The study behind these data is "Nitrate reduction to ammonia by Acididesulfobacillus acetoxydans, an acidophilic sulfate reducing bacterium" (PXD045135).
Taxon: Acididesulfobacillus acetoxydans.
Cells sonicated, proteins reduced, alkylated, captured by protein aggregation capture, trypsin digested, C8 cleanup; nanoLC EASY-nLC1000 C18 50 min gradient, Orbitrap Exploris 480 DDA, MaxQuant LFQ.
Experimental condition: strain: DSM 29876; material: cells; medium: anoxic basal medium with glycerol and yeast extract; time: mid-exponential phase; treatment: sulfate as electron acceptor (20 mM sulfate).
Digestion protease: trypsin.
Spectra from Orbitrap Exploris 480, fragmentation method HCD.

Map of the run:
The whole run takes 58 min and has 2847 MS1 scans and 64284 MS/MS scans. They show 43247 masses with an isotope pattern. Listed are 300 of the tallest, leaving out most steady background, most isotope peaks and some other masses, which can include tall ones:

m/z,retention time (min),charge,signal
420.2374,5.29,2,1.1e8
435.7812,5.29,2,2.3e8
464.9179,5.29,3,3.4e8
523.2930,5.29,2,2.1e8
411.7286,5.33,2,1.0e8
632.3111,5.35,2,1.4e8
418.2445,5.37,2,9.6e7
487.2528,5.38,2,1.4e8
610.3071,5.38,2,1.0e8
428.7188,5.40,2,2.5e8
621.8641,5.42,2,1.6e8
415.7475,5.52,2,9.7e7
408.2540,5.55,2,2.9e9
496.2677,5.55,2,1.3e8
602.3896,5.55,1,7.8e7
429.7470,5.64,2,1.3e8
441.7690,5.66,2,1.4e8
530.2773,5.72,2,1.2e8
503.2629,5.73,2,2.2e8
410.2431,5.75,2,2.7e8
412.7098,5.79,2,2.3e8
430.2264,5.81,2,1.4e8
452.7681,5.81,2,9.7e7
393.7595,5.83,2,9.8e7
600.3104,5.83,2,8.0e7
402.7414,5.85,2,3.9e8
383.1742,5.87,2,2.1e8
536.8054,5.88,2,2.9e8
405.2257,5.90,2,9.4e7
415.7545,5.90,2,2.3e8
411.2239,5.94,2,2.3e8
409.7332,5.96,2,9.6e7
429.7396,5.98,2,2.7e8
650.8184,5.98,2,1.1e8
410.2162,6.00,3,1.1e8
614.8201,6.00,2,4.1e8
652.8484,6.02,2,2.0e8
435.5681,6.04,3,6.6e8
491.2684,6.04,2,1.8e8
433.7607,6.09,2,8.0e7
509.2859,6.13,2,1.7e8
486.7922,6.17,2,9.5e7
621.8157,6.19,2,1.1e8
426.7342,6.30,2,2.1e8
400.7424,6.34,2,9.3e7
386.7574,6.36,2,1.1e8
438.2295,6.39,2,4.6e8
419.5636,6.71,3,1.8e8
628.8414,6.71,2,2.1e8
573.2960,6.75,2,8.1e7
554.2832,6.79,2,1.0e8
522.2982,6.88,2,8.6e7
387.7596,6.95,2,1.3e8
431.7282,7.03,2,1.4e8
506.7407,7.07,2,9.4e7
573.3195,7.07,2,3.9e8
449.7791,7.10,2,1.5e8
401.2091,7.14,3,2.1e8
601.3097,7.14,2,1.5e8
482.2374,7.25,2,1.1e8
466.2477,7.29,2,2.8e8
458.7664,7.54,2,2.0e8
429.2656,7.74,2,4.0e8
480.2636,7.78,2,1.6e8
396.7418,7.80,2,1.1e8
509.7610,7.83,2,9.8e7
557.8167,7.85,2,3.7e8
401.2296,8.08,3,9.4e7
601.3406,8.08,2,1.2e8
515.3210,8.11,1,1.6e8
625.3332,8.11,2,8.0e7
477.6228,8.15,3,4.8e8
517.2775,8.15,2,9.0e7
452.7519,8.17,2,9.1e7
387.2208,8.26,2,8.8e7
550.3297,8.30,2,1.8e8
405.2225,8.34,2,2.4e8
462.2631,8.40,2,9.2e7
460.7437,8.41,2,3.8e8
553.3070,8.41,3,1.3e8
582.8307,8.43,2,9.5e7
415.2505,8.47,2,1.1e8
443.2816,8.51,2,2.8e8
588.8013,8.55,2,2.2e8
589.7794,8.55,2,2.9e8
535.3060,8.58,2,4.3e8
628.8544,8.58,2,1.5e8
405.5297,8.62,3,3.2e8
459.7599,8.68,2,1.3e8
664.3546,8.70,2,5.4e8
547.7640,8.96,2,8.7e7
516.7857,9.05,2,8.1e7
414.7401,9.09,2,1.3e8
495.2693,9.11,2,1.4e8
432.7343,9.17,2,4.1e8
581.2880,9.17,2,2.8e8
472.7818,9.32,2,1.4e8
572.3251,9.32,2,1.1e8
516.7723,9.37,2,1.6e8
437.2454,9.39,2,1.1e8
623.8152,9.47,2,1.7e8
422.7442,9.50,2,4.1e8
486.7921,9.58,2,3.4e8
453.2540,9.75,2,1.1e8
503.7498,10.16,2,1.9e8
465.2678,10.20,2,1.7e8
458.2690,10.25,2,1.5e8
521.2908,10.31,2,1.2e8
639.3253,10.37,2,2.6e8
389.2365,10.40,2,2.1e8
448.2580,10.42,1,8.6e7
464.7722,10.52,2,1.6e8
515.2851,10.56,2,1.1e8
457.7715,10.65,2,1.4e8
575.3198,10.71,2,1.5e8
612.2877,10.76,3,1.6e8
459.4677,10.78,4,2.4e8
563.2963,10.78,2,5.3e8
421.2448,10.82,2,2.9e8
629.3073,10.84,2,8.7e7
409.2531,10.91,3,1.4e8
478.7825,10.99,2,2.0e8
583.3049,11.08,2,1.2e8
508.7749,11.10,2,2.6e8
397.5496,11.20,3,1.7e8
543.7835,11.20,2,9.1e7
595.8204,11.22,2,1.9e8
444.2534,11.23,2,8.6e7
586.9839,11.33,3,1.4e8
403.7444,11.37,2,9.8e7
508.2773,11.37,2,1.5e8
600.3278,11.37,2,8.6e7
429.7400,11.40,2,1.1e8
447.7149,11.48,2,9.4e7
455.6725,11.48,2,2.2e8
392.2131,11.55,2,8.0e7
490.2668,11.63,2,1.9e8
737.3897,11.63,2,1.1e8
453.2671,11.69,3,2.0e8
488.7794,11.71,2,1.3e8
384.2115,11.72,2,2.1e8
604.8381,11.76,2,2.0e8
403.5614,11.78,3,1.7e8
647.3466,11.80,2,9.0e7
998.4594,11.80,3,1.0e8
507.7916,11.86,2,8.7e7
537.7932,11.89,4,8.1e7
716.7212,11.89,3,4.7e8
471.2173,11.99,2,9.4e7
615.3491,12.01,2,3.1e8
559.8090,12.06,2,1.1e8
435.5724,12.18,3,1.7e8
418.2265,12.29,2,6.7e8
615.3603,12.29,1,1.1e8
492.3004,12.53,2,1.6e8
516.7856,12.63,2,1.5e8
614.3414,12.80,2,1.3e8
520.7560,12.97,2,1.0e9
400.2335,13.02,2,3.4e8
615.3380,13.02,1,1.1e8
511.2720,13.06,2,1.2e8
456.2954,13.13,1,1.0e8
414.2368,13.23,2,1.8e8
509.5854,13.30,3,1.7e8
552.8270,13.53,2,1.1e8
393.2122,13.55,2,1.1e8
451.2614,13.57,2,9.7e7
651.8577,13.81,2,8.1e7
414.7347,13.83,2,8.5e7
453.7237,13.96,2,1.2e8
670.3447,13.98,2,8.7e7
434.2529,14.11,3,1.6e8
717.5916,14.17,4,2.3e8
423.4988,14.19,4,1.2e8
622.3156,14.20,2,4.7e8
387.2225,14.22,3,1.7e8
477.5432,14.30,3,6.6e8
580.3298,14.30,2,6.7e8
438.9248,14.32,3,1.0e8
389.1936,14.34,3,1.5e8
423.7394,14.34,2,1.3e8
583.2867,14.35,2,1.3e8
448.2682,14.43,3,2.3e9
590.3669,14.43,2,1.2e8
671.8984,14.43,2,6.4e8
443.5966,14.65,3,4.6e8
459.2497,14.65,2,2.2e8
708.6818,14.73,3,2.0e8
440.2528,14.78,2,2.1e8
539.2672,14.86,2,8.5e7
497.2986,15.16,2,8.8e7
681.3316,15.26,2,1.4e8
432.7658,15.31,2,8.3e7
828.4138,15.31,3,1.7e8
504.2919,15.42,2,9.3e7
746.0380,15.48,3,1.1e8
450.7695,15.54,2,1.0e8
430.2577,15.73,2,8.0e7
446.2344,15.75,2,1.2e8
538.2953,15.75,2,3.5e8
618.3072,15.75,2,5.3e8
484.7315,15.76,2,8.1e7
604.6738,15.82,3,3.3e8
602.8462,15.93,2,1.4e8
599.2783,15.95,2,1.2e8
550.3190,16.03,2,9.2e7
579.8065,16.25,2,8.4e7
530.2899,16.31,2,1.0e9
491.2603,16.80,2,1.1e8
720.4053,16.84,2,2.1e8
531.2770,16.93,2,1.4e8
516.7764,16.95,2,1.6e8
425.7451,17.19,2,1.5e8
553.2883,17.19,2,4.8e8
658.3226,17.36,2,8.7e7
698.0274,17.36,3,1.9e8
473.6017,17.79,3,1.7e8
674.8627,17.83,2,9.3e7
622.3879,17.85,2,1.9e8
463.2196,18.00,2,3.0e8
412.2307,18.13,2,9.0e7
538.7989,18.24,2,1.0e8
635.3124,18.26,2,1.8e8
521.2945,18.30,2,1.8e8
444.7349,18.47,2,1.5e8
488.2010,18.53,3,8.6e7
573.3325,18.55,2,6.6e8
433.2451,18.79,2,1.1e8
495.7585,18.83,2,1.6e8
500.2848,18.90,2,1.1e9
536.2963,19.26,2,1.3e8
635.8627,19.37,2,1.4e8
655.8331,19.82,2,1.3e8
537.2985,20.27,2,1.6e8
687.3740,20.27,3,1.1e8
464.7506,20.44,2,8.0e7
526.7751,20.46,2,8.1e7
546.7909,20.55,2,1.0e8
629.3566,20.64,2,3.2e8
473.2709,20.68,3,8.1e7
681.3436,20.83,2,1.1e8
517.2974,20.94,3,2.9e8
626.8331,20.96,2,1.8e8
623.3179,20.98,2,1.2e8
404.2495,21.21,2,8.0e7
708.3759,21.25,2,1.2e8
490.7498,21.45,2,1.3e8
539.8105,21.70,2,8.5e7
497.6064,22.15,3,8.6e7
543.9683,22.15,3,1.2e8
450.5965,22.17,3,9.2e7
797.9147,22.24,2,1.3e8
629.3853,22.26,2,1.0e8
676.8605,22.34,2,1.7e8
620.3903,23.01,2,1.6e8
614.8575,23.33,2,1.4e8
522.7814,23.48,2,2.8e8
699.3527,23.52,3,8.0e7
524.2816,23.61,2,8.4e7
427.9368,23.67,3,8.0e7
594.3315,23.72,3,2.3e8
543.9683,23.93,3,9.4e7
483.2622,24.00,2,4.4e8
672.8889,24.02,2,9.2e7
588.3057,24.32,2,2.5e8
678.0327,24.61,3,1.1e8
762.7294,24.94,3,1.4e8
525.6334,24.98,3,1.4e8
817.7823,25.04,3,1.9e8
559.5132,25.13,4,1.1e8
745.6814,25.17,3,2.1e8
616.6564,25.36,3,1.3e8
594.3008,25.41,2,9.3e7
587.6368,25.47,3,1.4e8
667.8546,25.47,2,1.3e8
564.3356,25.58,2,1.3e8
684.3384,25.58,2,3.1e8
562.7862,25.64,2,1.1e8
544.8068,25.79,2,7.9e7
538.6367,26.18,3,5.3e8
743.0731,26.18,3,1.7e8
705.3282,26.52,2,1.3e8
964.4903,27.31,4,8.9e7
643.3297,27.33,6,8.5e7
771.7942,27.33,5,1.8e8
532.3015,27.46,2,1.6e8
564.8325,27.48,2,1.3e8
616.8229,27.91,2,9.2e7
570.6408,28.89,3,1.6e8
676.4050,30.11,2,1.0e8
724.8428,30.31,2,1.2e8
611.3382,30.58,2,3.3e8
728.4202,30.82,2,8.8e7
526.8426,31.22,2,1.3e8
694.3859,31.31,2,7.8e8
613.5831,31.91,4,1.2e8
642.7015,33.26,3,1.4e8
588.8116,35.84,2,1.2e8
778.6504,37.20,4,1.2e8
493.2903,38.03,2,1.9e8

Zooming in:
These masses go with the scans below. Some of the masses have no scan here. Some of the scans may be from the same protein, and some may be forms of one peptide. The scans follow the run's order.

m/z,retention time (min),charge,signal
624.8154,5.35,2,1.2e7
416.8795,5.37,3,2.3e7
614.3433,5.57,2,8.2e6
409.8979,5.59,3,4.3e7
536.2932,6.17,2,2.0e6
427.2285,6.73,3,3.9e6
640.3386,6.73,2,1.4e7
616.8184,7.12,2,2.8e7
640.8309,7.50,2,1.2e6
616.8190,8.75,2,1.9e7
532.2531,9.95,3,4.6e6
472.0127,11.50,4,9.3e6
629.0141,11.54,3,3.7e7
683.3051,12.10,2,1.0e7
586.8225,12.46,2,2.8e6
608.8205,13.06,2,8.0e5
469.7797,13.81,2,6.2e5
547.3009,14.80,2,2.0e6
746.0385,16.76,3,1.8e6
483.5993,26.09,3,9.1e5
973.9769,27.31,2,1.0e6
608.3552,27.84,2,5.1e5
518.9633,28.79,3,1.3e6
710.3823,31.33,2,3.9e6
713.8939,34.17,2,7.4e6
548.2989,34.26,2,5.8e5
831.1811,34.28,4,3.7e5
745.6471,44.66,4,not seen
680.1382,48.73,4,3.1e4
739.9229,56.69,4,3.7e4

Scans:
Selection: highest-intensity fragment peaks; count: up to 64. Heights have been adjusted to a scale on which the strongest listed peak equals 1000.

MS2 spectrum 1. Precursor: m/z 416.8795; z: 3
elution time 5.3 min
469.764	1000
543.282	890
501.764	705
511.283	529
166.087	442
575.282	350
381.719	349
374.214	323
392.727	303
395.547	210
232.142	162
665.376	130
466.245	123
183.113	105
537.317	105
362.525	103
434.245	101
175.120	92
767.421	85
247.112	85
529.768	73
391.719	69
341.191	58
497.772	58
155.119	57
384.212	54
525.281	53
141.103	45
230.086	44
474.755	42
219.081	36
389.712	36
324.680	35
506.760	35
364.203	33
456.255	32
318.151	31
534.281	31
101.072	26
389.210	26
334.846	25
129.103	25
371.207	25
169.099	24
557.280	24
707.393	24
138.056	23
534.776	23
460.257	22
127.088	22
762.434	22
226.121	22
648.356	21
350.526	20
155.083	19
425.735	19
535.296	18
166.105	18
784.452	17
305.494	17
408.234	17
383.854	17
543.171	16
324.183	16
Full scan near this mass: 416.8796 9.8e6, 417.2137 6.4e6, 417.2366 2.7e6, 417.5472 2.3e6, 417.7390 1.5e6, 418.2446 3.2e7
Peak assignments: {"175.120": "y_1", "183.113": "b_2-CH4SO", "232.142": "y_2", "247.112": "b_2", "318.151": "b_3", "334.846": "y_9³⁺", "383.854": "y_10³⁺", "384.212": "y_7-NH3²⁺", "392.727": "y_7²⁺", "395.547": "precursor-CH4SO³⁺", "434.245": "y_8-CH4SO²⁺", "460.257": "y_4", "466.245": "y_8²⁺", "469.764": "y_9-CH4SO²⁺", "501.764": "y_9²⁺", "543.282": "y_10-CH4SO²⁺", "575.282": "y_10²⁺", "767.421": "y_7-NH3", "784.452": "y_7"}
Top hit: VM(ox)AM(ox)PARVEGR, probability 0.99

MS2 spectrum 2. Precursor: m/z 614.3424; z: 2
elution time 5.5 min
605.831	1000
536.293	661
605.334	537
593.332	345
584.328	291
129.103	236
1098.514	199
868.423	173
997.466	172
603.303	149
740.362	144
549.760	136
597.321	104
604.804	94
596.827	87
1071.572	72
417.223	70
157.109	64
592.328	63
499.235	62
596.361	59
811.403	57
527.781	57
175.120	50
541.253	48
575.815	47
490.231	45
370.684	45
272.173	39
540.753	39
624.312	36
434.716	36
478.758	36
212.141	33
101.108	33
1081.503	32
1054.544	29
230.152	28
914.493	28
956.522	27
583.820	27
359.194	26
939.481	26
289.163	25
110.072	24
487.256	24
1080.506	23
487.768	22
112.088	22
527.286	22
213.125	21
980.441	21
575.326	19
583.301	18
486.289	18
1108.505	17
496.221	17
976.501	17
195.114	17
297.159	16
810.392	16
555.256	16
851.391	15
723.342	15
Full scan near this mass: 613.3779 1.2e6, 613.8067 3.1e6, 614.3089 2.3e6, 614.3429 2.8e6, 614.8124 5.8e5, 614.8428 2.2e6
Peak assignments: {"112.088": "imm. R-NH3", "157.109": "y_1-H2O", "175.120": "y_1", "272.173": "y_2", "478.758": "b_8²⁺", "487.768": "y_8²⁺", "527.286": "b_9²⁺", "527.781": "y_9-NH3²⁺", "536.293": "y_9²⁺", "605.334": "precursor-H2O²⁺", "605.831": "precursor-NH3²⁺", "939.481": "b_8-NH3", "956.522": "b_8", "1054.544": "y_9-NH3", "1071.572": "y_9"}
Top hit: RPQMSTVRPR, probability 0.90
Looks chimeric with: KTEGAHWQNR, charge 2, m/z 613.81; its peaks: b_2 230.152, y_2 289.163, b_3 359.194, y_3 417.223, b_5 487.256, y_4 603.303, b_6 624.312, y_5 740.362, b_7 810.392, y_6 811.403, y_7 868.423, y_8 997.466, y_9 1098.514

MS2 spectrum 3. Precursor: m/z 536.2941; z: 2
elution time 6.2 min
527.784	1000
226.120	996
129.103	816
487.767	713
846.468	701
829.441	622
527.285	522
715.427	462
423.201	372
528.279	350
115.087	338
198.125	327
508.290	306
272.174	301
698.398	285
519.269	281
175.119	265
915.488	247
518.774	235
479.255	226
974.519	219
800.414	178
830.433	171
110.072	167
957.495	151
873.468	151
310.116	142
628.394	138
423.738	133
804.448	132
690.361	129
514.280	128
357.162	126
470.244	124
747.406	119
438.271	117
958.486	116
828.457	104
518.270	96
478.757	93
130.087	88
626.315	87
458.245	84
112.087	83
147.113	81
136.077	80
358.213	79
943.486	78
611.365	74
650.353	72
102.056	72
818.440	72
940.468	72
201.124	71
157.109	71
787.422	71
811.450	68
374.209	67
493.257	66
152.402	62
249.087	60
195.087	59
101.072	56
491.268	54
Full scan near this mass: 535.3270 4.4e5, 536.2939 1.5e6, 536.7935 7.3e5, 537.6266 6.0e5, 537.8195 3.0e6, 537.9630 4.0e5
Compared with scan 2, the neutral mass is about 156.10 Da lighter. Recurring here: that scan's y_1, y_2 and y_8²⁺. Shifted by that mass: scan 2's b_8 to 800.414 (b_7 here).
Peak assignments: {"101.072": "imm. Q", "112.087": "imm. R-NH3", "157.109": "y_1-H2O", "175.119": "y_1", "198.125": "a_2", "201.124": "internal TV", "226.120": "b_2", "272.174": "y_2", "357.162": "b_3", "358.213": "y_6²⁺", "423.738": "y_7²⁺", "478.757": "y_8-H2O²⁺", "479.255": "y_8-NH3²⁺", "487.767": "y_8²⁺", "527.285": "precursor-H2O²⁺", "527.784": "precursor-NH3²⁺", "611.365": "y_5-NH3", "628.394": "y_5", "698.398": "y_6-NH3", "715.427": "y_6", "800.414": "b_7", "828.457": "y_7-H2O", "829.441": "y_7-NH3", "846.468": "y_7", "957.495": "y_8-NH3", "974.519": "y_8"}
Top hit: PQMSTVRPR, probability 0.99

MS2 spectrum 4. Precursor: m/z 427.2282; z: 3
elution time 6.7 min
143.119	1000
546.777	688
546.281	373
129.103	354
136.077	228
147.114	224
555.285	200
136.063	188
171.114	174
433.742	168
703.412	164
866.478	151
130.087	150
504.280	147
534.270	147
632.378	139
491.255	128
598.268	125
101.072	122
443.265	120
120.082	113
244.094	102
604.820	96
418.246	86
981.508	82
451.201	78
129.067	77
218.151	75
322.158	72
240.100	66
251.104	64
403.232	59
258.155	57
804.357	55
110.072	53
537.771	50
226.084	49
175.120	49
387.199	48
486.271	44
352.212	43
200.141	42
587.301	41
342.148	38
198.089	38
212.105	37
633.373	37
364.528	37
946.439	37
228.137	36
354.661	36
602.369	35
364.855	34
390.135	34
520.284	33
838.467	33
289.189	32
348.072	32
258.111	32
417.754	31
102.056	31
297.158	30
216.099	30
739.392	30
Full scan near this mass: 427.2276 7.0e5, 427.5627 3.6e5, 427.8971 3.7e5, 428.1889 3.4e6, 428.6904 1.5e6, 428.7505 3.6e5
Peak assignments: {"101.072": "imm. Q", "129.103": "y_1-H2O", "130.087": "y_1-NH3", "136.077": "imm. Y", "143.119": "a_2", "147.114": "y_1", "171.114": "b_2", "198.089": "internal TN-H2O", "200.141": "y_2-H2O", "216.099": "internal TN", "218.151": "y_2", "228.137": "internal VQ", "244.094": "internal QD", "289.189": "y_3", "352.212": "y_7²⁺", "403.232": "y_4", "433.742": "y_8²⁺", "486.271": "y_5-H2O", "491.255": "y_9²⁺", "504.280": "y_5", "546.281": "y_10-H2O²⁺", "546.777": "y_10-NH3²⁺", "555.285": "y_10²⁺", "604.820": "y_11²⁺", "632.378": "y_6", "703.412": "y_7", "866.478": "y_8", "981.508": "y_9"}
Top hit: AVQDYAKTNAAK, probability 0.99

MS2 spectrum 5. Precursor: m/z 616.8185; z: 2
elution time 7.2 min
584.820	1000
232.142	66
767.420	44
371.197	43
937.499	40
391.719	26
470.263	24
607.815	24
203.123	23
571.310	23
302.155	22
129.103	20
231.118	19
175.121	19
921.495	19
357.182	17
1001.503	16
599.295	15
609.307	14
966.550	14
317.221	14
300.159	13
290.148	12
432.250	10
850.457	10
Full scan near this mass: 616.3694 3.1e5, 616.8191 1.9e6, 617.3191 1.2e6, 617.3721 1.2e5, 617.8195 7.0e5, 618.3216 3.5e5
Against scan 1, this peptide measures about 15.99 Da lighter. Recurring here: scan 1's y_1 and y_2. Shifted by that mass: scan 1's b_2 to 231.118, b_3 to 302.155.
Peak assignments: {"175.121": "y_1", "203.123": "a_2", "231.118": "b_2", "232.142": "y_2", "302.155": "b_3", "584.820": "precursor-CH4SO²⁺", "607.815": "precursor-H2O²⁺", "767.420": "y_7-NH3", "937.499": "b_9-CH4SO", "1001.503": "b_9"}
Top hit: VMAM(ox)PARVEGR, probability 0.90

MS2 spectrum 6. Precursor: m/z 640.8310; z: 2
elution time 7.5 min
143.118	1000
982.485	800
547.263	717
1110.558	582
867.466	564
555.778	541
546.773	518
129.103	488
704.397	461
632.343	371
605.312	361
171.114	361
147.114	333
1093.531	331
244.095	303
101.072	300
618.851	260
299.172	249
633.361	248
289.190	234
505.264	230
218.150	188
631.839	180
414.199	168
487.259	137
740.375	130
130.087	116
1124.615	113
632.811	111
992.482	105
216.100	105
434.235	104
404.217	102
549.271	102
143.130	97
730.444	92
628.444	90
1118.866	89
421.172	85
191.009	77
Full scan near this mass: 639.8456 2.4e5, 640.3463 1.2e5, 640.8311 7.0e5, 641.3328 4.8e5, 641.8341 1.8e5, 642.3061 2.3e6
Against scan 4, this peptide measures about 0.98 Da heavier. Recurring here: scan 4's b_2, y_1, y_2 and y_3. Shifted by that mass: scan 4's y_4 to 404.217, y_5 to 505.264, y_6 to 633.361, y_7 to 704.397, y_8 to 867.466.
Peak assignments: {"101.072": "imm. Q", "129.103": "y_1-H2O", "130.087": "y_1-NH3", "143.118": "a_2", "147.114": "y_1", "171.114": "b_2", "216.100": "internal QD-CO", "218.150": "y_2", "244.095": "internal QD", "289.190": "y_3", "299.172": "b_3", "404.217": "y_4", "414.199": "b_4", "434.235": "y_8²⁺", "487.259": "y_5-H2O", "505.264": "y_5", "546.773": "y_10-H2O²⁺", "547.263": "y_10-NH3²⁺", "555.778": "y_10²⁺", "605.312": "y_11²⁺", "633.361": "y_6", "704.397": "y_7", "867.466": "y_8", "982.485": "y_9", "992.482": "b_9", "1093.531": "y_10-NH3", "1110.558": "y_10"}
Top hit: AVQDYAKTN(deam)AAK, probability 0.99

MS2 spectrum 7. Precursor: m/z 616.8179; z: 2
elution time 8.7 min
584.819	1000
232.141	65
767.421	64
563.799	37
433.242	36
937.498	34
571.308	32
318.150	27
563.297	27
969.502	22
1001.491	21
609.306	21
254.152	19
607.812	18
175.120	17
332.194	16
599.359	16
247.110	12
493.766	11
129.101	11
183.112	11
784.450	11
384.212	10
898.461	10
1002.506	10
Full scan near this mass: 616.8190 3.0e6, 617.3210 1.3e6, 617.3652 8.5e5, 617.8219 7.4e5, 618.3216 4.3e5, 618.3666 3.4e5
The same precursor as scan 5. A modification may sit on another residue here, which would move the fragments between the two sites. The peaks in common include that scan's b_9, y_1 and y_2.
Peak assignments: {"175.120": "y_1", "183.112": "b_2-CH4SO", "232.141": "y_2", "247.110": "b_2", "254.152": "b_3-CH4SO", "318.150": "b_3", "384.212": "y_7-NH3²⁺", "493.766": "y_9²⁺", "584.819": "precursor-CH4SO²⁺", "607.812": "precursor-H2O²⁺", "767.421": "y_7-NH3", "784.450": "y_7", "898.461": "y_8-NH3", "937.498": "b_9-CH4SO", "969.502": "y_9-NH3", "1001.491": "b_9"}
Top hit: VM(ox)AMPARVEGR, probability 0.99

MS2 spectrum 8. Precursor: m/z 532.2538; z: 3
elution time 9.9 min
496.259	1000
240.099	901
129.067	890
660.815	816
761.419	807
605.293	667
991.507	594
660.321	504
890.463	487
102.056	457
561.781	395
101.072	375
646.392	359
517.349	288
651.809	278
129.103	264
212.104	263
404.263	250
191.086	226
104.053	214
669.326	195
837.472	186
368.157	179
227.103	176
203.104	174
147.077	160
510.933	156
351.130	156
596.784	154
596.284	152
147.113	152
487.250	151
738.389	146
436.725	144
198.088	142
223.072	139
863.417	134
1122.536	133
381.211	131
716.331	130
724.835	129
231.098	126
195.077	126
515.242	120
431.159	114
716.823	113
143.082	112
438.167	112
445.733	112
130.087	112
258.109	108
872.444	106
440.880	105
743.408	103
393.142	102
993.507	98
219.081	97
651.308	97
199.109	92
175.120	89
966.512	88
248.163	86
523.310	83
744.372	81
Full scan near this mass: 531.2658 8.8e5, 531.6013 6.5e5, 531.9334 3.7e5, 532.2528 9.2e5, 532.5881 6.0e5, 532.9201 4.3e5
Peak assignments: {"101.072": "imm. Q", "102.056": "a_1", "104.053": "imm. M", "129.103": "y_1-H2O", "130.087": "y_1-NH3", "147.113": "y_1", "191.086": "internal SM-CO", "203.104": "internal TE-CO", "219.081": "internal SM", "231.098": "internal TE", "240.099": "b_2-H2O", "248.163": "y_2", "258.109": "b_2", "368.157": "b_3-H2O", "381.211": "y_6²⁺", "404.263": "y_3", "436.725": "y_7-H2O²⁺", "445.733": "y_7²⁺", "487.250": "y_8-H2O²⁺", "496.259": "y_8²⁺", "517.349": "y_4", "561.781": "y_9²⁺", "596.284": "y_10-H2O²⁺", "596.784": "y_10-NH3²⁺", "605.293": "y_10²⁺", "646.392": "y_5", "660.321": "y_11-H2O²⁺", "660.815": "y_11-NH3²⁺", "669.326": "y_11²⁺", "724.835": "y_12-NH3²⁺", "743.408": "y_6-H2O", "761.419": "y_6", "872.444": "y_7-H2O", "890.463": "y_7", "991.507": "y_8", "1122.536": "y_9"}
Top hit: EQQSMTEDEIRTK, probability 0.99

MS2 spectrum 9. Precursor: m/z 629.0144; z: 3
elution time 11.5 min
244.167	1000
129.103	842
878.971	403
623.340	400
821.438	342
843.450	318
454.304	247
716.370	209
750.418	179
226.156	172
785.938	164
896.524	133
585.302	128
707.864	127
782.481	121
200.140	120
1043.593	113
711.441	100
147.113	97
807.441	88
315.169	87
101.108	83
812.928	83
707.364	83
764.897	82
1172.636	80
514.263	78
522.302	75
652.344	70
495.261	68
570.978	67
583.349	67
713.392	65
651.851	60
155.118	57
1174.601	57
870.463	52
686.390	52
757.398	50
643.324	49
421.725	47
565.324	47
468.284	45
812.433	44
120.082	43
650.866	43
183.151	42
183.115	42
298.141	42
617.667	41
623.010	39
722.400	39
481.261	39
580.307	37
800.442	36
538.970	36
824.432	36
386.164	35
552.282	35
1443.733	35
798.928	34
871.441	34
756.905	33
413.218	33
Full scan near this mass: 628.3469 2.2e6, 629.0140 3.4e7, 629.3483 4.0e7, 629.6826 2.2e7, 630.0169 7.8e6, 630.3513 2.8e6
Peak assignments: {"101.108": "a_1", "120.082": "imm. F", "129.103": "y_1-H2O", "147.113": "y_1", "183.115": "b_2-NH3", "200.140": "b_2", "226.156": "y_2-H2O", "244.167": "y_2", "298.141": "b_3-NH3", "315.169": "b_3", "421.725": "b_9²⁺", "454.304": "y_4", "468.284": "internal KEPL", "495.261": "b_10²⁺", "514.263": "b_6", "522.302": "y_9²⁺", "552.282": "b_11²⁺", "583.349": "y_5", "585.302": "b_7", "623.010": "precursor-H2O³⁺", "623.340": "precursor-NH3³⁺", "650.866": "y_11²⁺", "651.851": "b_13²⁺", "686.390": "y_12²⁺", "707.364": "b_14-H2O²⁺", "707.864": "b_14-H2O²⁺+i", "711.441": "y_6", "713.392": "b_8", "716.370": "b_14²⁺", "750.418": "y_14²⁺", "764.897": "b_15²⁺", "782.481": "y_7", "785.938": "y_15²⁺", "812.433": "b_16-H2O²⁺", "812.928": "b_16-NH3²⁺", "821.438": "b_16²⁺", "824.432": "b_9-H2O", "843.450": "y_16²⁺", "870.463": "y_17-NH3²⁺", "878.971": "y_17²⁺", "896.524": "y_8", "1043.593": "y_9", "1172.636": "y_10", "1174.601": "b_12"}
Top hit: KADAGAAKEFNAKEPLPK, probability 0.99

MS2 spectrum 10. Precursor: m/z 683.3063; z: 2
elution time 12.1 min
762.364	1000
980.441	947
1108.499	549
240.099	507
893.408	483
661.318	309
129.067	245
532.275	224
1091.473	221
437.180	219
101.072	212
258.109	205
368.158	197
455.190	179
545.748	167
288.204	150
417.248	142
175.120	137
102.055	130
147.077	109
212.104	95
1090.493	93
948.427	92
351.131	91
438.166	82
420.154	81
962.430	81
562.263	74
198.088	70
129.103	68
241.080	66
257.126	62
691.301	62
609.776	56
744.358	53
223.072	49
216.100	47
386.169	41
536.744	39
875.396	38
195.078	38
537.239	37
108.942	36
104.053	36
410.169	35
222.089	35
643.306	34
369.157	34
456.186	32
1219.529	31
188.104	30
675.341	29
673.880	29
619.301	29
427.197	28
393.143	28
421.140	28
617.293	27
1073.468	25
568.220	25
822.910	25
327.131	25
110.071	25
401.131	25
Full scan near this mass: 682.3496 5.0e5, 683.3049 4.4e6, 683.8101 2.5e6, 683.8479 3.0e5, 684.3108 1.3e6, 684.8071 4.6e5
Against scan 8, this peptide measures about 229.14 Da lighter. Recurring here: that scan's b_2. Moved by the same mass: that scan's y_3 to 175.120 (y_1 here), y_4 to 288.204 (y_2 here), y_5 to 417.248 (y_3 here), y_6 to 532.275 (y_4 here), y_7 to 661.318 (y_5 here).
Peak assignments: {"101.072": "imm. Q", "102.055": "a_1", "104.053": "imm. M", "175.120": "y_1", "188.104": "internal QS-CO", "198.088": "internal QS-H2O", "216.100": "internal QS", "240.099": "b_2-H2O", "241.080": "b_2-NH3", "257.126": "internal QQ", "258.109": "b_2", "288.204": "y_2", "368.158": "b_3-H2O", "386.169": "b_3", "417.248": "y_3", "455.190": "b_4-H2O", "532.275": "y_4", "545.748": "y_9-H2O²⁺", "609.776": "y_10-H2O²⁺", "643.306": "y_5-H2O", "661.318": "y_5", "744.358": "y_6-H2O", "762.364": "y_6", "875.396": "y_7-H2O", "893.408": "y_7", "962.430": "y_8-H2O", "980.441": "y_8", "1090.493": "y_9-H2O", "1091.473": "y_9-NH3", "1108.499": "y_9", "1219.529": "y_10-NH3"}
Top hit: EQQSMTEDEIR, probability 0.99

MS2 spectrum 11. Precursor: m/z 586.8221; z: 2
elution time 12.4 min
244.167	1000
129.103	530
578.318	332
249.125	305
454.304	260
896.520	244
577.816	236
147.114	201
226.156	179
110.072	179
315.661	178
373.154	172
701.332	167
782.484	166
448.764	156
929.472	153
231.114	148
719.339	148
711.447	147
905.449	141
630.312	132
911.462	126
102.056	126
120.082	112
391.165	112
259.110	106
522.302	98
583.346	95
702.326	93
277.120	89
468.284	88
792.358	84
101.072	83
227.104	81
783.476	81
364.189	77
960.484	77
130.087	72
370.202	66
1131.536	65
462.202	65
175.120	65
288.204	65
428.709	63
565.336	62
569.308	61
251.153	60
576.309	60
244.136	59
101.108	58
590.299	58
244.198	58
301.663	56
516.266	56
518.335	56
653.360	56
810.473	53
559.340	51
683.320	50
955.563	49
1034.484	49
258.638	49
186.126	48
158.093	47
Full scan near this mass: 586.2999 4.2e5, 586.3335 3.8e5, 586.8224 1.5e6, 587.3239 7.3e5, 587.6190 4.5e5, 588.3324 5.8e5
Against scan 9, this peptide measures about 712.39 Da lighter. Recurring here: that scan's y_1, y_2, y_4, y_5, y_6, y_7, y_8 and y_9²⁺. Shifted by that mass: that scan's b_12 to 462.202 (b_4 here).
Peak assignments: {"101.108": "imm. K", "102.056": "a_1", "120.082": "imm. F", "129.103": "y_1-H2O", "130.087": "y_1-NH3", "147.114": "y_1", "226.156": "y_2-H2O", "227.104": "internal EP", "244.167": "y_2", "249.125": "a_2", "259.110": "b_2-H2O", "277.120": "b_2", "373.154": "b_3-H2O", "391.165": "b_3", "448.764": "y_8²⁺", "454.304": "y_4", "462.202": "b_4", "468.284": "internal KEPL", "522.302": "y_9²⁺", "565.336": "y_5-H2O", "577.816": "precursor-H2O²⁺", "578.318": "precursor-NH3²⁺", "583.346": "y_5", "590.299": "b_5", "701.332": "b_6-H2O", "702.326": "b_6-NH3", "711.447": "y_6", "719.339": "b_6", "782.484": "y_7", "896.520": "y_8", "911.462": "b_8-H2O", "929.472": "b_8"}
Top hit: EFNAKEPLPK, probability 0.99

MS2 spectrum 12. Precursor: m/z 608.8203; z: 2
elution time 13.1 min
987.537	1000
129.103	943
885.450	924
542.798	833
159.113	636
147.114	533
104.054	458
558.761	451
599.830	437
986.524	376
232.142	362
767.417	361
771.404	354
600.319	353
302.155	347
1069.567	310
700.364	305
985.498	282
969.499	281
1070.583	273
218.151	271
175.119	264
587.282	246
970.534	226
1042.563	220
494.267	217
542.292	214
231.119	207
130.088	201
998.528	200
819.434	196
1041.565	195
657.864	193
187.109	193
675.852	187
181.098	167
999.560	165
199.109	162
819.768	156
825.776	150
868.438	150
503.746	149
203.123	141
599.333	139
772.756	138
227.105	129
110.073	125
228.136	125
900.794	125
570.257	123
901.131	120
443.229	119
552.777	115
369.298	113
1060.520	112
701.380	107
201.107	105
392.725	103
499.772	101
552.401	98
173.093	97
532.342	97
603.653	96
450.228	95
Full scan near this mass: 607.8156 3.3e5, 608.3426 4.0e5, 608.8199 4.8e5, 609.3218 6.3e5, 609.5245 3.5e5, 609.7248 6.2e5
Compared with scan 7, this peptide measures about 16.00 Da lighter. Recurring here: scan 7's y_1 and y_2. Moved by the same mass: that scan's b_2 to 231.119, b_3 to 302.155, b_9 to 985.498.
Peak assignments: {"104.054": "imm. M", "175.119": "y_1", "203.123": "a_2", "231.119": "b_2", "232.142": "y_2", "302.155": "b_3", "392.725": "y_7²⁺", "443.229": "y_4-NH3", "599.333": "y_5-NH3", "767.417": "y_7-NH3", "969.499": "y_9-NH3", "985.498": "b_9", "986.524": "y_9"}
Top hit: VMAMPARVEGR, probability 0.98

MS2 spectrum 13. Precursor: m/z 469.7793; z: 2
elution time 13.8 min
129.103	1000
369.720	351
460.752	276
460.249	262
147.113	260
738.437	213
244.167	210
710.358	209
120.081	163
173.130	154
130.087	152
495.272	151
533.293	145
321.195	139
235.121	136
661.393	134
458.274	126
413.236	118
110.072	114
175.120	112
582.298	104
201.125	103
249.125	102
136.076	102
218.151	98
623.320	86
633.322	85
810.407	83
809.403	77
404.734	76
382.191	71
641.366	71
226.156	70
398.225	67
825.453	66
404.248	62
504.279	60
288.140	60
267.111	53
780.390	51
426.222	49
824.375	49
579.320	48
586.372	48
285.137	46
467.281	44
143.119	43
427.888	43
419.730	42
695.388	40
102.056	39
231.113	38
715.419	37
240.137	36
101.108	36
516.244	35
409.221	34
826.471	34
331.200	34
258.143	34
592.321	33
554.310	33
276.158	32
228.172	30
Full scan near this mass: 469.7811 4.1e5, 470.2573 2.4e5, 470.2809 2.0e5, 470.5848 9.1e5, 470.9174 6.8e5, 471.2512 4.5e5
Peak assignments: {"101.108": "imm. K", "110.072": "imm. H", "120.081": "imm. F", "129.103": "y_1-H2O", "130.087": "y_1-NH3", "147.113": "y_1", "173.130": "a_2", "201.125": "b_2", "226.156": "y_2-H2O", "244.167": "y_2", "321.195": "y_5²⁺", "369.720": "y_6²⁺", "382.191": "internal PHF", "413.236": "y_7²⁺", "495.272": "internal PHFI", "554.310": "a_5", "582.298": "b_5", "641.366": "y_5", "695.388": "b_6", "738.437": "y_6", "825.453": "y_7"}
Top hit: ISPHFIPK, probability 0.99

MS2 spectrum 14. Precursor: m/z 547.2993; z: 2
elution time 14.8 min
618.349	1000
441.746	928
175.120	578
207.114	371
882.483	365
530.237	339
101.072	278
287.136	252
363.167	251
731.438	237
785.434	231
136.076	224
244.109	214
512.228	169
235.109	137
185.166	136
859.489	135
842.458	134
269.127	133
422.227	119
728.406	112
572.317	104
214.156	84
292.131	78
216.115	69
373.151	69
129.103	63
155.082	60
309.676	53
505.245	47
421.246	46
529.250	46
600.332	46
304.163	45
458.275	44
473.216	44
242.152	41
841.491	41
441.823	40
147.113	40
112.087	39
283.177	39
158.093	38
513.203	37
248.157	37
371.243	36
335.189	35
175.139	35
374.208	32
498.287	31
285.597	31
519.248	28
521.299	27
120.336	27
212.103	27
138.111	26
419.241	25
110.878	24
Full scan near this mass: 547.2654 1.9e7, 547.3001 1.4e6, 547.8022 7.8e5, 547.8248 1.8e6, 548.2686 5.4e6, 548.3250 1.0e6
Peak assignments: {"101.072": "imm. Q", "129.103": "y_1-H2O", "136.076": "imm. Y", "147.113": "y_1", "207.114": "a_2", "235.109": "b_2", "248.157": "y_2", "309.676": "y_6²⁺", "335.189": "y_3", "363.167": "b_3", "421.246": "y_8-H2O²⁺", "422.227": "y_4", "521.299": "y_5", "600.332": "y_6-H2O", "618.349": "y_6", "731.438": "y_7", "841.491": "y_8-H2O", "842.458": "y_8-NH3", "859.489": "y_8"}
Top hit: AYQIPVSSTK, probability 0.99
Looks chimeric with: VIPGGVNSPVR, charge 2, m/z 547.82; its peaks: y_1 175.120, y_3 371.243, y_4 458.275, y_5 572.317, y_7 728.406, y_9 882.483

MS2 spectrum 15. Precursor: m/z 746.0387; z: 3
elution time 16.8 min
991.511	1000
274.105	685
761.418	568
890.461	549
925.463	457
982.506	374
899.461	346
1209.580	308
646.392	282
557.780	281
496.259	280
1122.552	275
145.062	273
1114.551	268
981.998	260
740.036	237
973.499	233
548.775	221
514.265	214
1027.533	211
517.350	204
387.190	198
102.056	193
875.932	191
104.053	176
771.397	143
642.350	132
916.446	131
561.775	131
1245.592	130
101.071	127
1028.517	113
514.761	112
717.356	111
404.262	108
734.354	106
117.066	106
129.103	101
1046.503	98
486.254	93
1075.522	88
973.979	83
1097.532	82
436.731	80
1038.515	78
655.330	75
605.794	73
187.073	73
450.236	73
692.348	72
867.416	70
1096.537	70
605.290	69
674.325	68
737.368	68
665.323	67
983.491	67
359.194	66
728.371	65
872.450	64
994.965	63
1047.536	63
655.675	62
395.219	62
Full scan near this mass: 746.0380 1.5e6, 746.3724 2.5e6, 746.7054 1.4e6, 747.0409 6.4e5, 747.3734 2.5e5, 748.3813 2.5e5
Compared with scan 8, this peptide measures about 641.35 Da heavier. Recurring here: that scan's y_5, y_6, y_7, y_8, y_8²⁺, y_9, y_9²⁺ and y_10²⁺. Shifted by that mass: that scan's b_2 to 899.461 (b_8 here).
Peak assignments: {"101.071": "imm. Q", "102.056": "imm. E", "104.053": "imm. M", "117.066": "a_2", "129.103": "y_1-H2O", "145.062": "b_2", "187.073": "internal GE", "274.105": "b_3", "359.194": "a_4", "387.190": "b_4", "404.262": "y_3", "436.731": "y_7-H2O²⁺", "450.236": "b_8²⁺", "486.254": "b_5", "496.259": "y_8²⁺", "514.265": "b_9²⁺", "517.350": "y_4", "548.775": "b_10-H2O²⁺", "557.780": "b_10²⁺", "561.775": "y_9²⁺", "605.290": "y_10²⁺", "605.794": "y_10²⁺+i", "642.350": "b_6", "646.392": "y_5", "740.036": "precursor-H2O³⁺", "761.418": "y_6", "771.397": "b_7", "867.416": "y_14-NH3²⁺", "872.450": "y_7-H2O", "875.932": "y_14²⁺", "890.461": "y_7", "899.461": "b_8", "916.446": "y_15-H2O²⁺", "925.463": "y_15²⁺", "973.499": "y_8-H2O", "981.998": "y_16²⁺", "982.506": "y_16²⁺+i", "991.511": "y_8", "994.965": "b_17²⁺", "1027.533": "b_9", "1096.537": "b_10-H2O", "1097.532": "b_10-NH3", "1114.551": "b_10", "1122.552": "y_9", "1209.580": "y_10", "1245.592": "b_11"}
Top hit: SGEIVREQQSMTEDEIRTK, probability 0.99

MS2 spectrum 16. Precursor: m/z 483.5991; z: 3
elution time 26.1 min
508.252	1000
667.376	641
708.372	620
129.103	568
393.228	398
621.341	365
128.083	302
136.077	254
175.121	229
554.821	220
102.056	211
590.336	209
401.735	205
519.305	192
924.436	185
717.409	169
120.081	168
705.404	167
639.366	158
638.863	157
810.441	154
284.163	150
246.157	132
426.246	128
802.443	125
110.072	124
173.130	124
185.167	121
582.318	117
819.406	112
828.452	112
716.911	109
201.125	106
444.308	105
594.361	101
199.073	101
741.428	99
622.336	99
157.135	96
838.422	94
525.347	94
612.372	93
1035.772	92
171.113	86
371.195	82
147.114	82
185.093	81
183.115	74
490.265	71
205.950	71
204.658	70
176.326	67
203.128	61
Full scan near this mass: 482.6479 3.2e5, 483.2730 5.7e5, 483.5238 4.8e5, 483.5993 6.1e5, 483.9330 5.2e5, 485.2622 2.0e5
Peak assignments: {"102.056": "imm. E", "120.081": "imm. F", "175.121": "y_1", "246.157": "y_2", "284.163": "internal PSV", "371.195": "internal PSVS", "393.228": "y_3", "508.252": "y_4", "525.347": "b_5", "594.361": "b_6-H2O", "612.372": "b_6", "621.341": "y_5", "708.372": "y_6", "741.428": "b_7", "810.441": "b_8-H2O", "819.406": "y_7-H2O", "828.452": "b_8", "924.436": "y_8"}
Top hit: KLPSVSESLDFAR, probability 0.99

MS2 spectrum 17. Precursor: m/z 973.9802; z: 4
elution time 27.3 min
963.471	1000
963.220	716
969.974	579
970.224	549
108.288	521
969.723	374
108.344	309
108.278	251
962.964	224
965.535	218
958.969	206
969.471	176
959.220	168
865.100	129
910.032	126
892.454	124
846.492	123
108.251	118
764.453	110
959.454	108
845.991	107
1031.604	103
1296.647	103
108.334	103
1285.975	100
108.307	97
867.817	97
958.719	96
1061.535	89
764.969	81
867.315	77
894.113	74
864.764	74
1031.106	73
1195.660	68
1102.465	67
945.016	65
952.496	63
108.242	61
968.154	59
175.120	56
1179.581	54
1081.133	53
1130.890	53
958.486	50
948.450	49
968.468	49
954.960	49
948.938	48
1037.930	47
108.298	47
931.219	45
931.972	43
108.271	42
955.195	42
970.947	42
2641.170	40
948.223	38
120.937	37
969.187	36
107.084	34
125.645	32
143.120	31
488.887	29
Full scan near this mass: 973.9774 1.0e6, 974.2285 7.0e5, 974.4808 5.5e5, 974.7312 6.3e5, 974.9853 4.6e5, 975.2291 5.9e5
Peak assignments: no ion series assigned
Top hit: unknown

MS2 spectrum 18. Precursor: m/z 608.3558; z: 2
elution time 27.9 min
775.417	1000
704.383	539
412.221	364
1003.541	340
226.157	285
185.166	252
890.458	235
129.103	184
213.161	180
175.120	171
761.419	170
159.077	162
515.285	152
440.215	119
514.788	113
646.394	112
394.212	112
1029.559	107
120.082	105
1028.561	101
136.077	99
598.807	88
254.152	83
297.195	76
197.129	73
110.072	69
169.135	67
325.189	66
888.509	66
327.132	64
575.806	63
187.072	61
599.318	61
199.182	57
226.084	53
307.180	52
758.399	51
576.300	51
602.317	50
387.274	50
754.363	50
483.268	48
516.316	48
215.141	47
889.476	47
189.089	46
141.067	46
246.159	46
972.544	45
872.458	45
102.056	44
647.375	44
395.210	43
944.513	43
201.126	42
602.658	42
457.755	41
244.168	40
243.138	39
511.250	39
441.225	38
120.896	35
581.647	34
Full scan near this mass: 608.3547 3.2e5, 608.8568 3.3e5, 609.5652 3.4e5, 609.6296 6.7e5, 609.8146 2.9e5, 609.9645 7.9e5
Peak assignments: {"102.056": "imm. E", "175.120": "y_1", "185.166": "a_2", "213.161": "b_2", "246.159": "y_2", "646.394": "y_6", "761.419": "y_7", "872.458": "y_8-H2O", "890.458": "y_8", "1003.541": "y_9"}
Top hit: LVLEDSSLLAR, probability 0.99

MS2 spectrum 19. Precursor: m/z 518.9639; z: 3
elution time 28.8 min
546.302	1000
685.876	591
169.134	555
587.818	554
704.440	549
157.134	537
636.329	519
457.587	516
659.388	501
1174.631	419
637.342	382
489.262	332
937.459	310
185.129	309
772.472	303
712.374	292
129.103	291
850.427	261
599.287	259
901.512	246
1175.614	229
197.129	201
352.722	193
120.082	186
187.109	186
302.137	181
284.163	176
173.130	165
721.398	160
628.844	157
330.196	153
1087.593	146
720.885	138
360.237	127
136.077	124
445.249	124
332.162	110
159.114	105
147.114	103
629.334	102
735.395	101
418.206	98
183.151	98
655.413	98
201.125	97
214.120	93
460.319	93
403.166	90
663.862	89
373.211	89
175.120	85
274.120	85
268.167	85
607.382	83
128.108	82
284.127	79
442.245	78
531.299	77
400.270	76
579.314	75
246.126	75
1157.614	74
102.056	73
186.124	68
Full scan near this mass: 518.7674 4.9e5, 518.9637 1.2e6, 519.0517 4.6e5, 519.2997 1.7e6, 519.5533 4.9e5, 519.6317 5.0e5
Peak assignments: {"102.056": "imm. E", "129.103": "y_1-H2O", "147.114": "y_1", "157.134": "a_2", "159.114": "internal VS-CO", "169.134": "internal PV-CO", "185.129": "b_2", "187.109": "internal VS", "197.129": "internal PV", "246.126": "internal SW-CO", "268.167": "internal APV", "274.120": "internal SW", "284.163": "internal PVS", "330.196": "y_6²⁺", "360.237": "y_3", "403.166": "internal SWE", "457.587": "y_12³⁺", "546.302": "y_5", "587.818": "y_10²⁺", "599.287": "internal PVSWE", "628.844": "y_11-NH3²⁺", "659.388": "y_6", "685.876": "y_12²⁺", "712.374": "internal PVSWEL", "721.398": "y_13²⁺", "772.472": "y_7", "901.512": "y_8", "1087.593": "y_9", "1157.614": "y_10-NH3", "1174.631": "y_10"}
Top hit: IAPVSWELLGEGRK, probability 0.99

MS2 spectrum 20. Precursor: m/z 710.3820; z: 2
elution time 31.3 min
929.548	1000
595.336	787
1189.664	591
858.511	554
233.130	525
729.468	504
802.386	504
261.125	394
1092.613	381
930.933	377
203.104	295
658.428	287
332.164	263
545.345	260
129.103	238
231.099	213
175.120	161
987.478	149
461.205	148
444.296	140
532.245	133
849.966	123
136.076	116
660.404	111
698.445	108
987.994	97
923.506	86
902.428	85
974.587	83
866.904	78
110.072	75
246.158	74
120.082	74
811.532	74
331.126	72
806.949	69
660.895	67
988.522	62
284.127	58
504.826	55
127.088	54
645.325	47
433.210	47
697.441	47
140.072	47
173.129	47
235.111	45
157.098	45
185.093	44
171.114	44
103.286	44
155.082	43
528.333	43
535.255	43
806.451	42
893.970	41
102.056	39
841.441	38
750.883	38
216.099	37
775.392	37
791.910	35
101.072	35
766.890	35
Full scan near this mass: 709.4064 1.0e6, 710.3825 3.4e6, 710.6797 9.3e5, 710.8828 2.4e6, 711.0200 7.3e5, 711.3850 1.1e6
Peak assignments: {"102.056": "imm. E", "136.076": "imm. Y", "171.114": "internal GL", "175.120": "y_1", "203.104": "a_2", "231.099": "b_2", "233.130": "internal PY-CO", "235.111": "internal YA", "261.125": "internal PY", "332.164": "internal PYA", "444.296": "y_4", "461.205": "internal EPYA", "532.245": "internal PYAEA", "545.345": "y_5", "595.336": "y_11²⁺", "645.325": "internal PYAEAI", "658.428": "y_6", "729.468": "y_7", "858.511": "y_8", "929.548": "y_9", "1092.613": "y_10", "1189.664": "y_11"}
Top hit: TEPYAEAITGLVR, probability 0.99

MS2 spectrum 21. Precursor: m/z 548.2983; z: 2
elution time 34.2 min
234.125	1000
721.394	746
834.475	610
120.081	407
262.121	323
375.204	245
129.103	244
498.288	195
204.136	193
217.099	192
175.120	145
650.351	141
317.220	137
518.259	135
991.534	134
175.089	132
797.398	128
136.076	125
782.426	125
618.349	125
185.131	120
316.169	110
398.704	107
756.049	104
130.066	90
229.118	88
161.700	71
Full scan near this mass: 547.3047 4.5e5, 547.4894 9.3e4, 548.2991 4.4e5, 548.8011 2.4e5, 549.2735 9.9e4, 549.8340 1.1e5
Peak assignments: {"120.081": "imm. F", "129.103": "y_1-H2O", "185.131": "internal LA", "204.136": "y_2", "234.125": "a_2", "262.121": "b_2", "317.220": "y_3", "375.204": "b_3", "650.351": "y_6", "721.394": "y_7", "834.475": "y_8"}
Top hit: NFLAADFLGK, probability 0.99

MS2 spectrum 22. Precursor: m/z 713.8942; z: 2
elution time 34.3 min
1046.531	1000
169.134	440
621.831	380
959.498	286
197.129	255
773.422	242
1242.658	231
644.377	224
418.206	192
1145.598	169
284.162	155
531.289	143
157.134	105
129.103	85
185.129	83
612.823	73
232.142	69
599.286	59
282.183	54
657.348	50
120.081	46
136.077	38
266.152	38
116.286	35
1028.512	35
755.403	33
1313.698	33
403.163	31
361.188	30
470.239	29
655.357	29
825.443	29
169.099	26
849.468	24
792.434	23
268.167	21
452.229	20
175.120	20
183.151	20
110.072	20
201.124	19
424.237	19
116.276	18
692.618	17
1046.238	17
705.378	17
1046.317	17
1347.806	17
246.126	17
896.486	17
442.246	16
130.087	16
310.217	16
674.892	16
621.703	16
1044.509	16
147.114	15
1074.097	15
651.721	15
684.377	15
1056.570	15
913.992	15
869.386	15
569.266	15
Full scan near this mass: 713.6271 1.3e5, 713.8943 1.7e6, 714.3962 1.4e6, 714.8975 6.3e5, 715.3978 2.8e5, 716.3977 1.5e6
Compared with scan 19, the neutral mass is about 128.10 Da lighter. Shared peaks include that scan's b_2. Moved by the same mass: that scan's y_3 to 232.142 (y_2 here), y_5 to 418.206 (y_4 here), y_6 to 531.289 (y_5 here), y_7 to 644.377 (y_6 here), y_8 to 773.422 (y_7 here).
Peak assignments: {"157.134": "a_2", "169.099": "internal AP", "169.134": "internal PV-CO", "175.120": "y_1", "185.129": "b_2", "197.129": "internal PV", "232.142": "y_2", "266.152": "internal PVS-H2O", "268.167": "internal APV", "282.183": "b_3", "284.162": "internal PVS", "361.188": "y_3", "403.163": "internal SWE", "418.206": "y_4", "470.239": "internal PVSW", "531.289": "y_5", "599.286": "internal PVSWE", "612.823": "y_11-H2O²⁺", "621.831": "y_11²⁺", "644.377": "y_6", "657.348": "y_12²⁺", "705.378": "precursor-NH3²⁺", "755.403": "y_7-H2O", "773.422": "y_7", "896.486": "b_8", "959.498": "y_8", "1028.512": "y_9-H2O", "1046.531": "y_9", "1145.598": "y_10", "1242.658": "y_11", "1313.698": "y_12"}
Top hit: IAPVSWELLGEGR, probability 0.99

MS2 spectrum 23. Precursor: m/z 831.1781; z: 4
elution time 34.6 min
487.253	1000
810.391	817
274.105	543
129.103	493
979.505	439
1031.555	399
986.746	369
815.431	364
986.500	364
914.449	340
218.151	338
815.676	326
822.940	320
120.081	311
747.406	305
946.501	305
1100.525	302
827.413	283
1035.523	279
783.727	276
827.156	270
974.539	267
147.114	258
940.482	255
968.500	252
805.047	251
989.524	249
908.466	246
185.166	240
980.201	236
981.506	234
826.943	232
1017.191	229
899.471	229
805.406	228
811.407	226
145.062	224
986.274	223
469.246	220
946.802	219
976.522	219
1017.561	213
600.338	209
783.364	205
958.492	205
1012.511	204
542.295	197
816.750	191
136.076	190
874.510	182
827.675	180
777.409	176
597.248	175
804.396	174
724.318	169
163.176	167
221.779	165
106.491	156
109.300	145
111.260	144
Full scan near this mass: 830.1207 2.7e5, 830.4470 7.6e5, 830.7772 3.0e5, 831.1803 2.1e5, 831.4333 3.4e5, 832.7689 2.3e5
Against scan 15, the neutral mass is about 1085.59 Da heavier. The peaks in common include that scan's b_2, b_3 and b_8.
Peak assignments: {"120.081": "imm. F", "129.103": "y_1-H2O", "145.062": "b_2", "147.114": "y_1", "218.151": "y_2", "274.105": "b_3", "469.246": "y_5-H2O", "487.253": "y_5", "600.338": "y_6", "747.406": "y_7", "899.471": "b_8", "989.524": "y_9", "1035.523": "b_27³⁺"}
Top hit: SGEIVREQQSM(ox)TEDEIRTKVLEFIPGDAK, probability 0.90

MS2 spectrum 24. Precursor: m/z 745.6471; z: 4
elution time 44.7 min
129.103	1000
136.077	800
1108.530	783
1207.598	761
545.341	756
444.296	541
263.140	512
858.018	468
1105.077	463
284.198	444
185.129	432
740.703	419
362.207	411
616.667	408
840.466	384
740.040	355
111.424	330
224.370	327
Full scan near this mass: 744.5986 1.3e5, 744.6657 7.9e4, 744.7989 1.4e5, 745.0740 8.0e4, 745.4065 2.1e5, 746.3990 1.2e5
Peak assignments: {"136.077": "imm. Y", "263.140": "b_2", "362.207": "b_3", "444.296": "y_4", "545.341": "y_5"}
Top hit: VYVIDDPVLENFRTEPYAEAITGLVR, probability 0.60

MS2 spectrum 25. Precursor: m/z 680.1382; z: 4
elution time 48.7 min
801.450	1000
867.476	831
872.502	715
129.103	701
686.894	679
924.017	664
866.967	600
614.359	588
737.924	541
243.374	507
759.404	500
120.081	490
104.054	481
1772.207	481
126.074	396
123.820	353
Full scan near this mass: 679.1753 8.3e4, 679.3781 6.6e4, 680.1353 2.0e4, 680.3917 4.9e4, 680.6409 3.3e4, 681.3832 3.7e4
Peak assignments: {"104.054": "imm. M", "120.081": "imm. F", "614.359": "y_6", "686.894": "y_13²⁺", "759.404": "b_6", "801.450": "y_16²⁺", "866.967": "y_17²⁺", "867.476": "y_17²⁺+i", "872.502": "b_7"}
Top hit: KYQPEIILMGATAIGRDVFPAVATR, probability 0.90

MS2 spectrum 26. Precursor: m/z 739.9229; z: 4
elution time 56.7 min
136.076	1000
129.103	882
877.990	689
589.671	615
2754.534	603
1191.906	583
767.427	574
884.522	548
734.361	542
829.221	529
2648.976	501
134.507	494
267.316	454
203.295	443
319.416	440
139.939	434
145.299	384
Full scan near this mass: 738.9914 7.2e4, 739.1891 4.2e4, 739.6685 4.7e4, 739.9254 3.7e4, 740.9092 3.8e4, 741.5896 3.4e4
Peak assignments: no ion series assigned
Top hit: no reliable match

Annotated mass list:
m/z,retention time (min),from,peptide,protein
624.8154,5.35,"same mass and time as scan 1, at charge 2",VM(ox)AM(ox)PARVEGR,Electron transfer flavoprotein subunit alpha (A0A8S0WGG4)
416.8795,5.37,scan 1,VM(ox)AM(ox)PARVEGR,Electron transfer flavoprotein subunit alpha (A0A8S0WGG4)
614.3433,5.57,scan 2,RPQMSTVRPR,Electron transfer flavoprotein subunit alpha (A0A8S0WGG4)
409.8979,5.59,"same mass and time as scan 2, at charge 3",RPQMSTVRPR,Electron transfer flavoprotein subunit alpha (A0A8S0WGG4)
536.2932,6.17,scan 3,PQMSTVRPR,Electron transfer flavoprotein subunit alpha (A0A8S0WGG4)
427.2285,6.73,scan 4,AVQDYAKTNAAK,Electron transfer flavoprotein subunit alpha (A0A8S0WGG4)
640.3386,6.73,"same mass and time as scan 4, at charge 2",AVQDYAKTNAAK,Electron transfer flavoprotein subunit alpha (A0A8S0WGG4)
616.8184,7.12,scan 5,VMAM(ox)PARVEGR,Electron transfer flavoprotein subunit alpha (A0A8S0WGG4)
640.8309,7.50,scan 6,AVQDYAKTN(deam)AAK,Electron transfer flavoprotein subunit alpha (A0A8S0WGG4)
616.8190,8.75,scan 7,VM(ox)AMPARVEGR,Electron transfer flavoprotein subunit alpha (A0A8S0WGG4)
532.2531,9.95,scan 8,EQQSMTEDEIRTK,Electron transfer flavoprotein subunit alpha (A0A8S0WGG4)
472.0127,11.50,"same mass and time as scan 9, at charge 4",KADAGAAKEFNAKEPLPK,Electron transfer flavoprotein subunit alpha (A0A8S0WGG4)
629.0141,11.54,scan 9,KADAGAAKEFNAKEPLPK,Electron transfer flavoprotein subunit alpha (A0A8S0WGG4)
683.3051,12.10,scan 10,EQQSMTEDEIR,Electron transfer flavoprotein subunit alpha (A0A8S0WGG4)
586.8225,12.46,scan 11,EFNAKEPLPK,Electron transfer flavoprotein subunit alpha (A0A8S0WGG4)
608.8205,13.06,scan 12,VMAMPARVEGR,Electron transfer flavoprotein subunit alpha (A0A8S0WGG4)
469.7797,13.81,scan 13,ISPHFIPK,3-oxoacyl-[acyl-carrier-protein] synthase 2 (A0A8S0X5W5)
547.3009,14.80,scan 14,AYQIPVSSTK,3-oxoacyl-[acyl-carrier-protein] synthase 2 (A0A8S0X5W5)
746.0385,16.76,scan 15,SGEIVREQQSMTEDEIRTK,Electron transfer flavoprotein subunit alpha (A0A8S0WGG4)
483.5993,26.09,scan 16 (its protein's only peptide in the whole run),KLPSVSESLDFAR,AAA ATPase central domain protein (A0A8S0W3Q4) (rests on one peptide)
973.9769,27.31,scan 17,unknown,-
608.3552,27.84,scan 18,LVLEDSSLLAR,dnaG
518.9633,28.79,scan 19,IAPVSWELLGEGRK,Electron transfer flavoprotein subunit alpha (A0A8S0WGG4)
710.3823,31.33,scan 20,TEPYAEAITGLVR,Electron transfer flavoprotein subunit alpha (A0A8S0WGG4)
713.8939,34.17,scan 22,IAPVSWELLGEGR,Electron transfer flavoprotein subunit alpha (A0A8S0WGG4)
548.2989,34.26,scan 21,NFLAADFLGK,3-oxoacyl-[acyl-carrier-protein] synthase 2 (A0A8S0X5W5)
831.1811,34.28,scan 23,SGEIVREQQSM(ox)TEDEIRTKVLEFIPGDAK,Electron transfer flavoprotein subunit alpha (A0A8S0WGG4)
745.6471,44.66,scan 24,VYVIDDPVLENFRTEPYAEAITGLVR (uncertain),"Electron transfer flavoprotein subunit alpha (A0A8S0WGG4), if the peptide is right"
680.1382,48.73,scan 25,KYQPEIILMGATAIGRDVFPAVATR,Electron transfer flavoprotein subunit alpha (A0A8S0WGG4)
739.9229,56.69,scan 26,unknown,-

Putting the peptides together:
- Scans 1, 2, 3, 4, 5, 6, 7, 8, 9, 10, 11, 12, 15, 19, 20, 22, 23 and 25: 14 peptides of Electron transfer flavoprotein subunit alpha (DEACI_2542, A0A8S0WGG4). These scans cover residues 67-96, 120-133, 179-216 and 258-307 of its 439 residues. Scan 24 may belong here too.
- Scans 13, 14 and 21: 3 peptides of 3-oxoacyl-[acyl-carrier-protein] synthase 2 (DEACI_2641, A0A8S0X5W5). These scans cover residues 55-64, 159-166 and 356-365 of its 443 residues.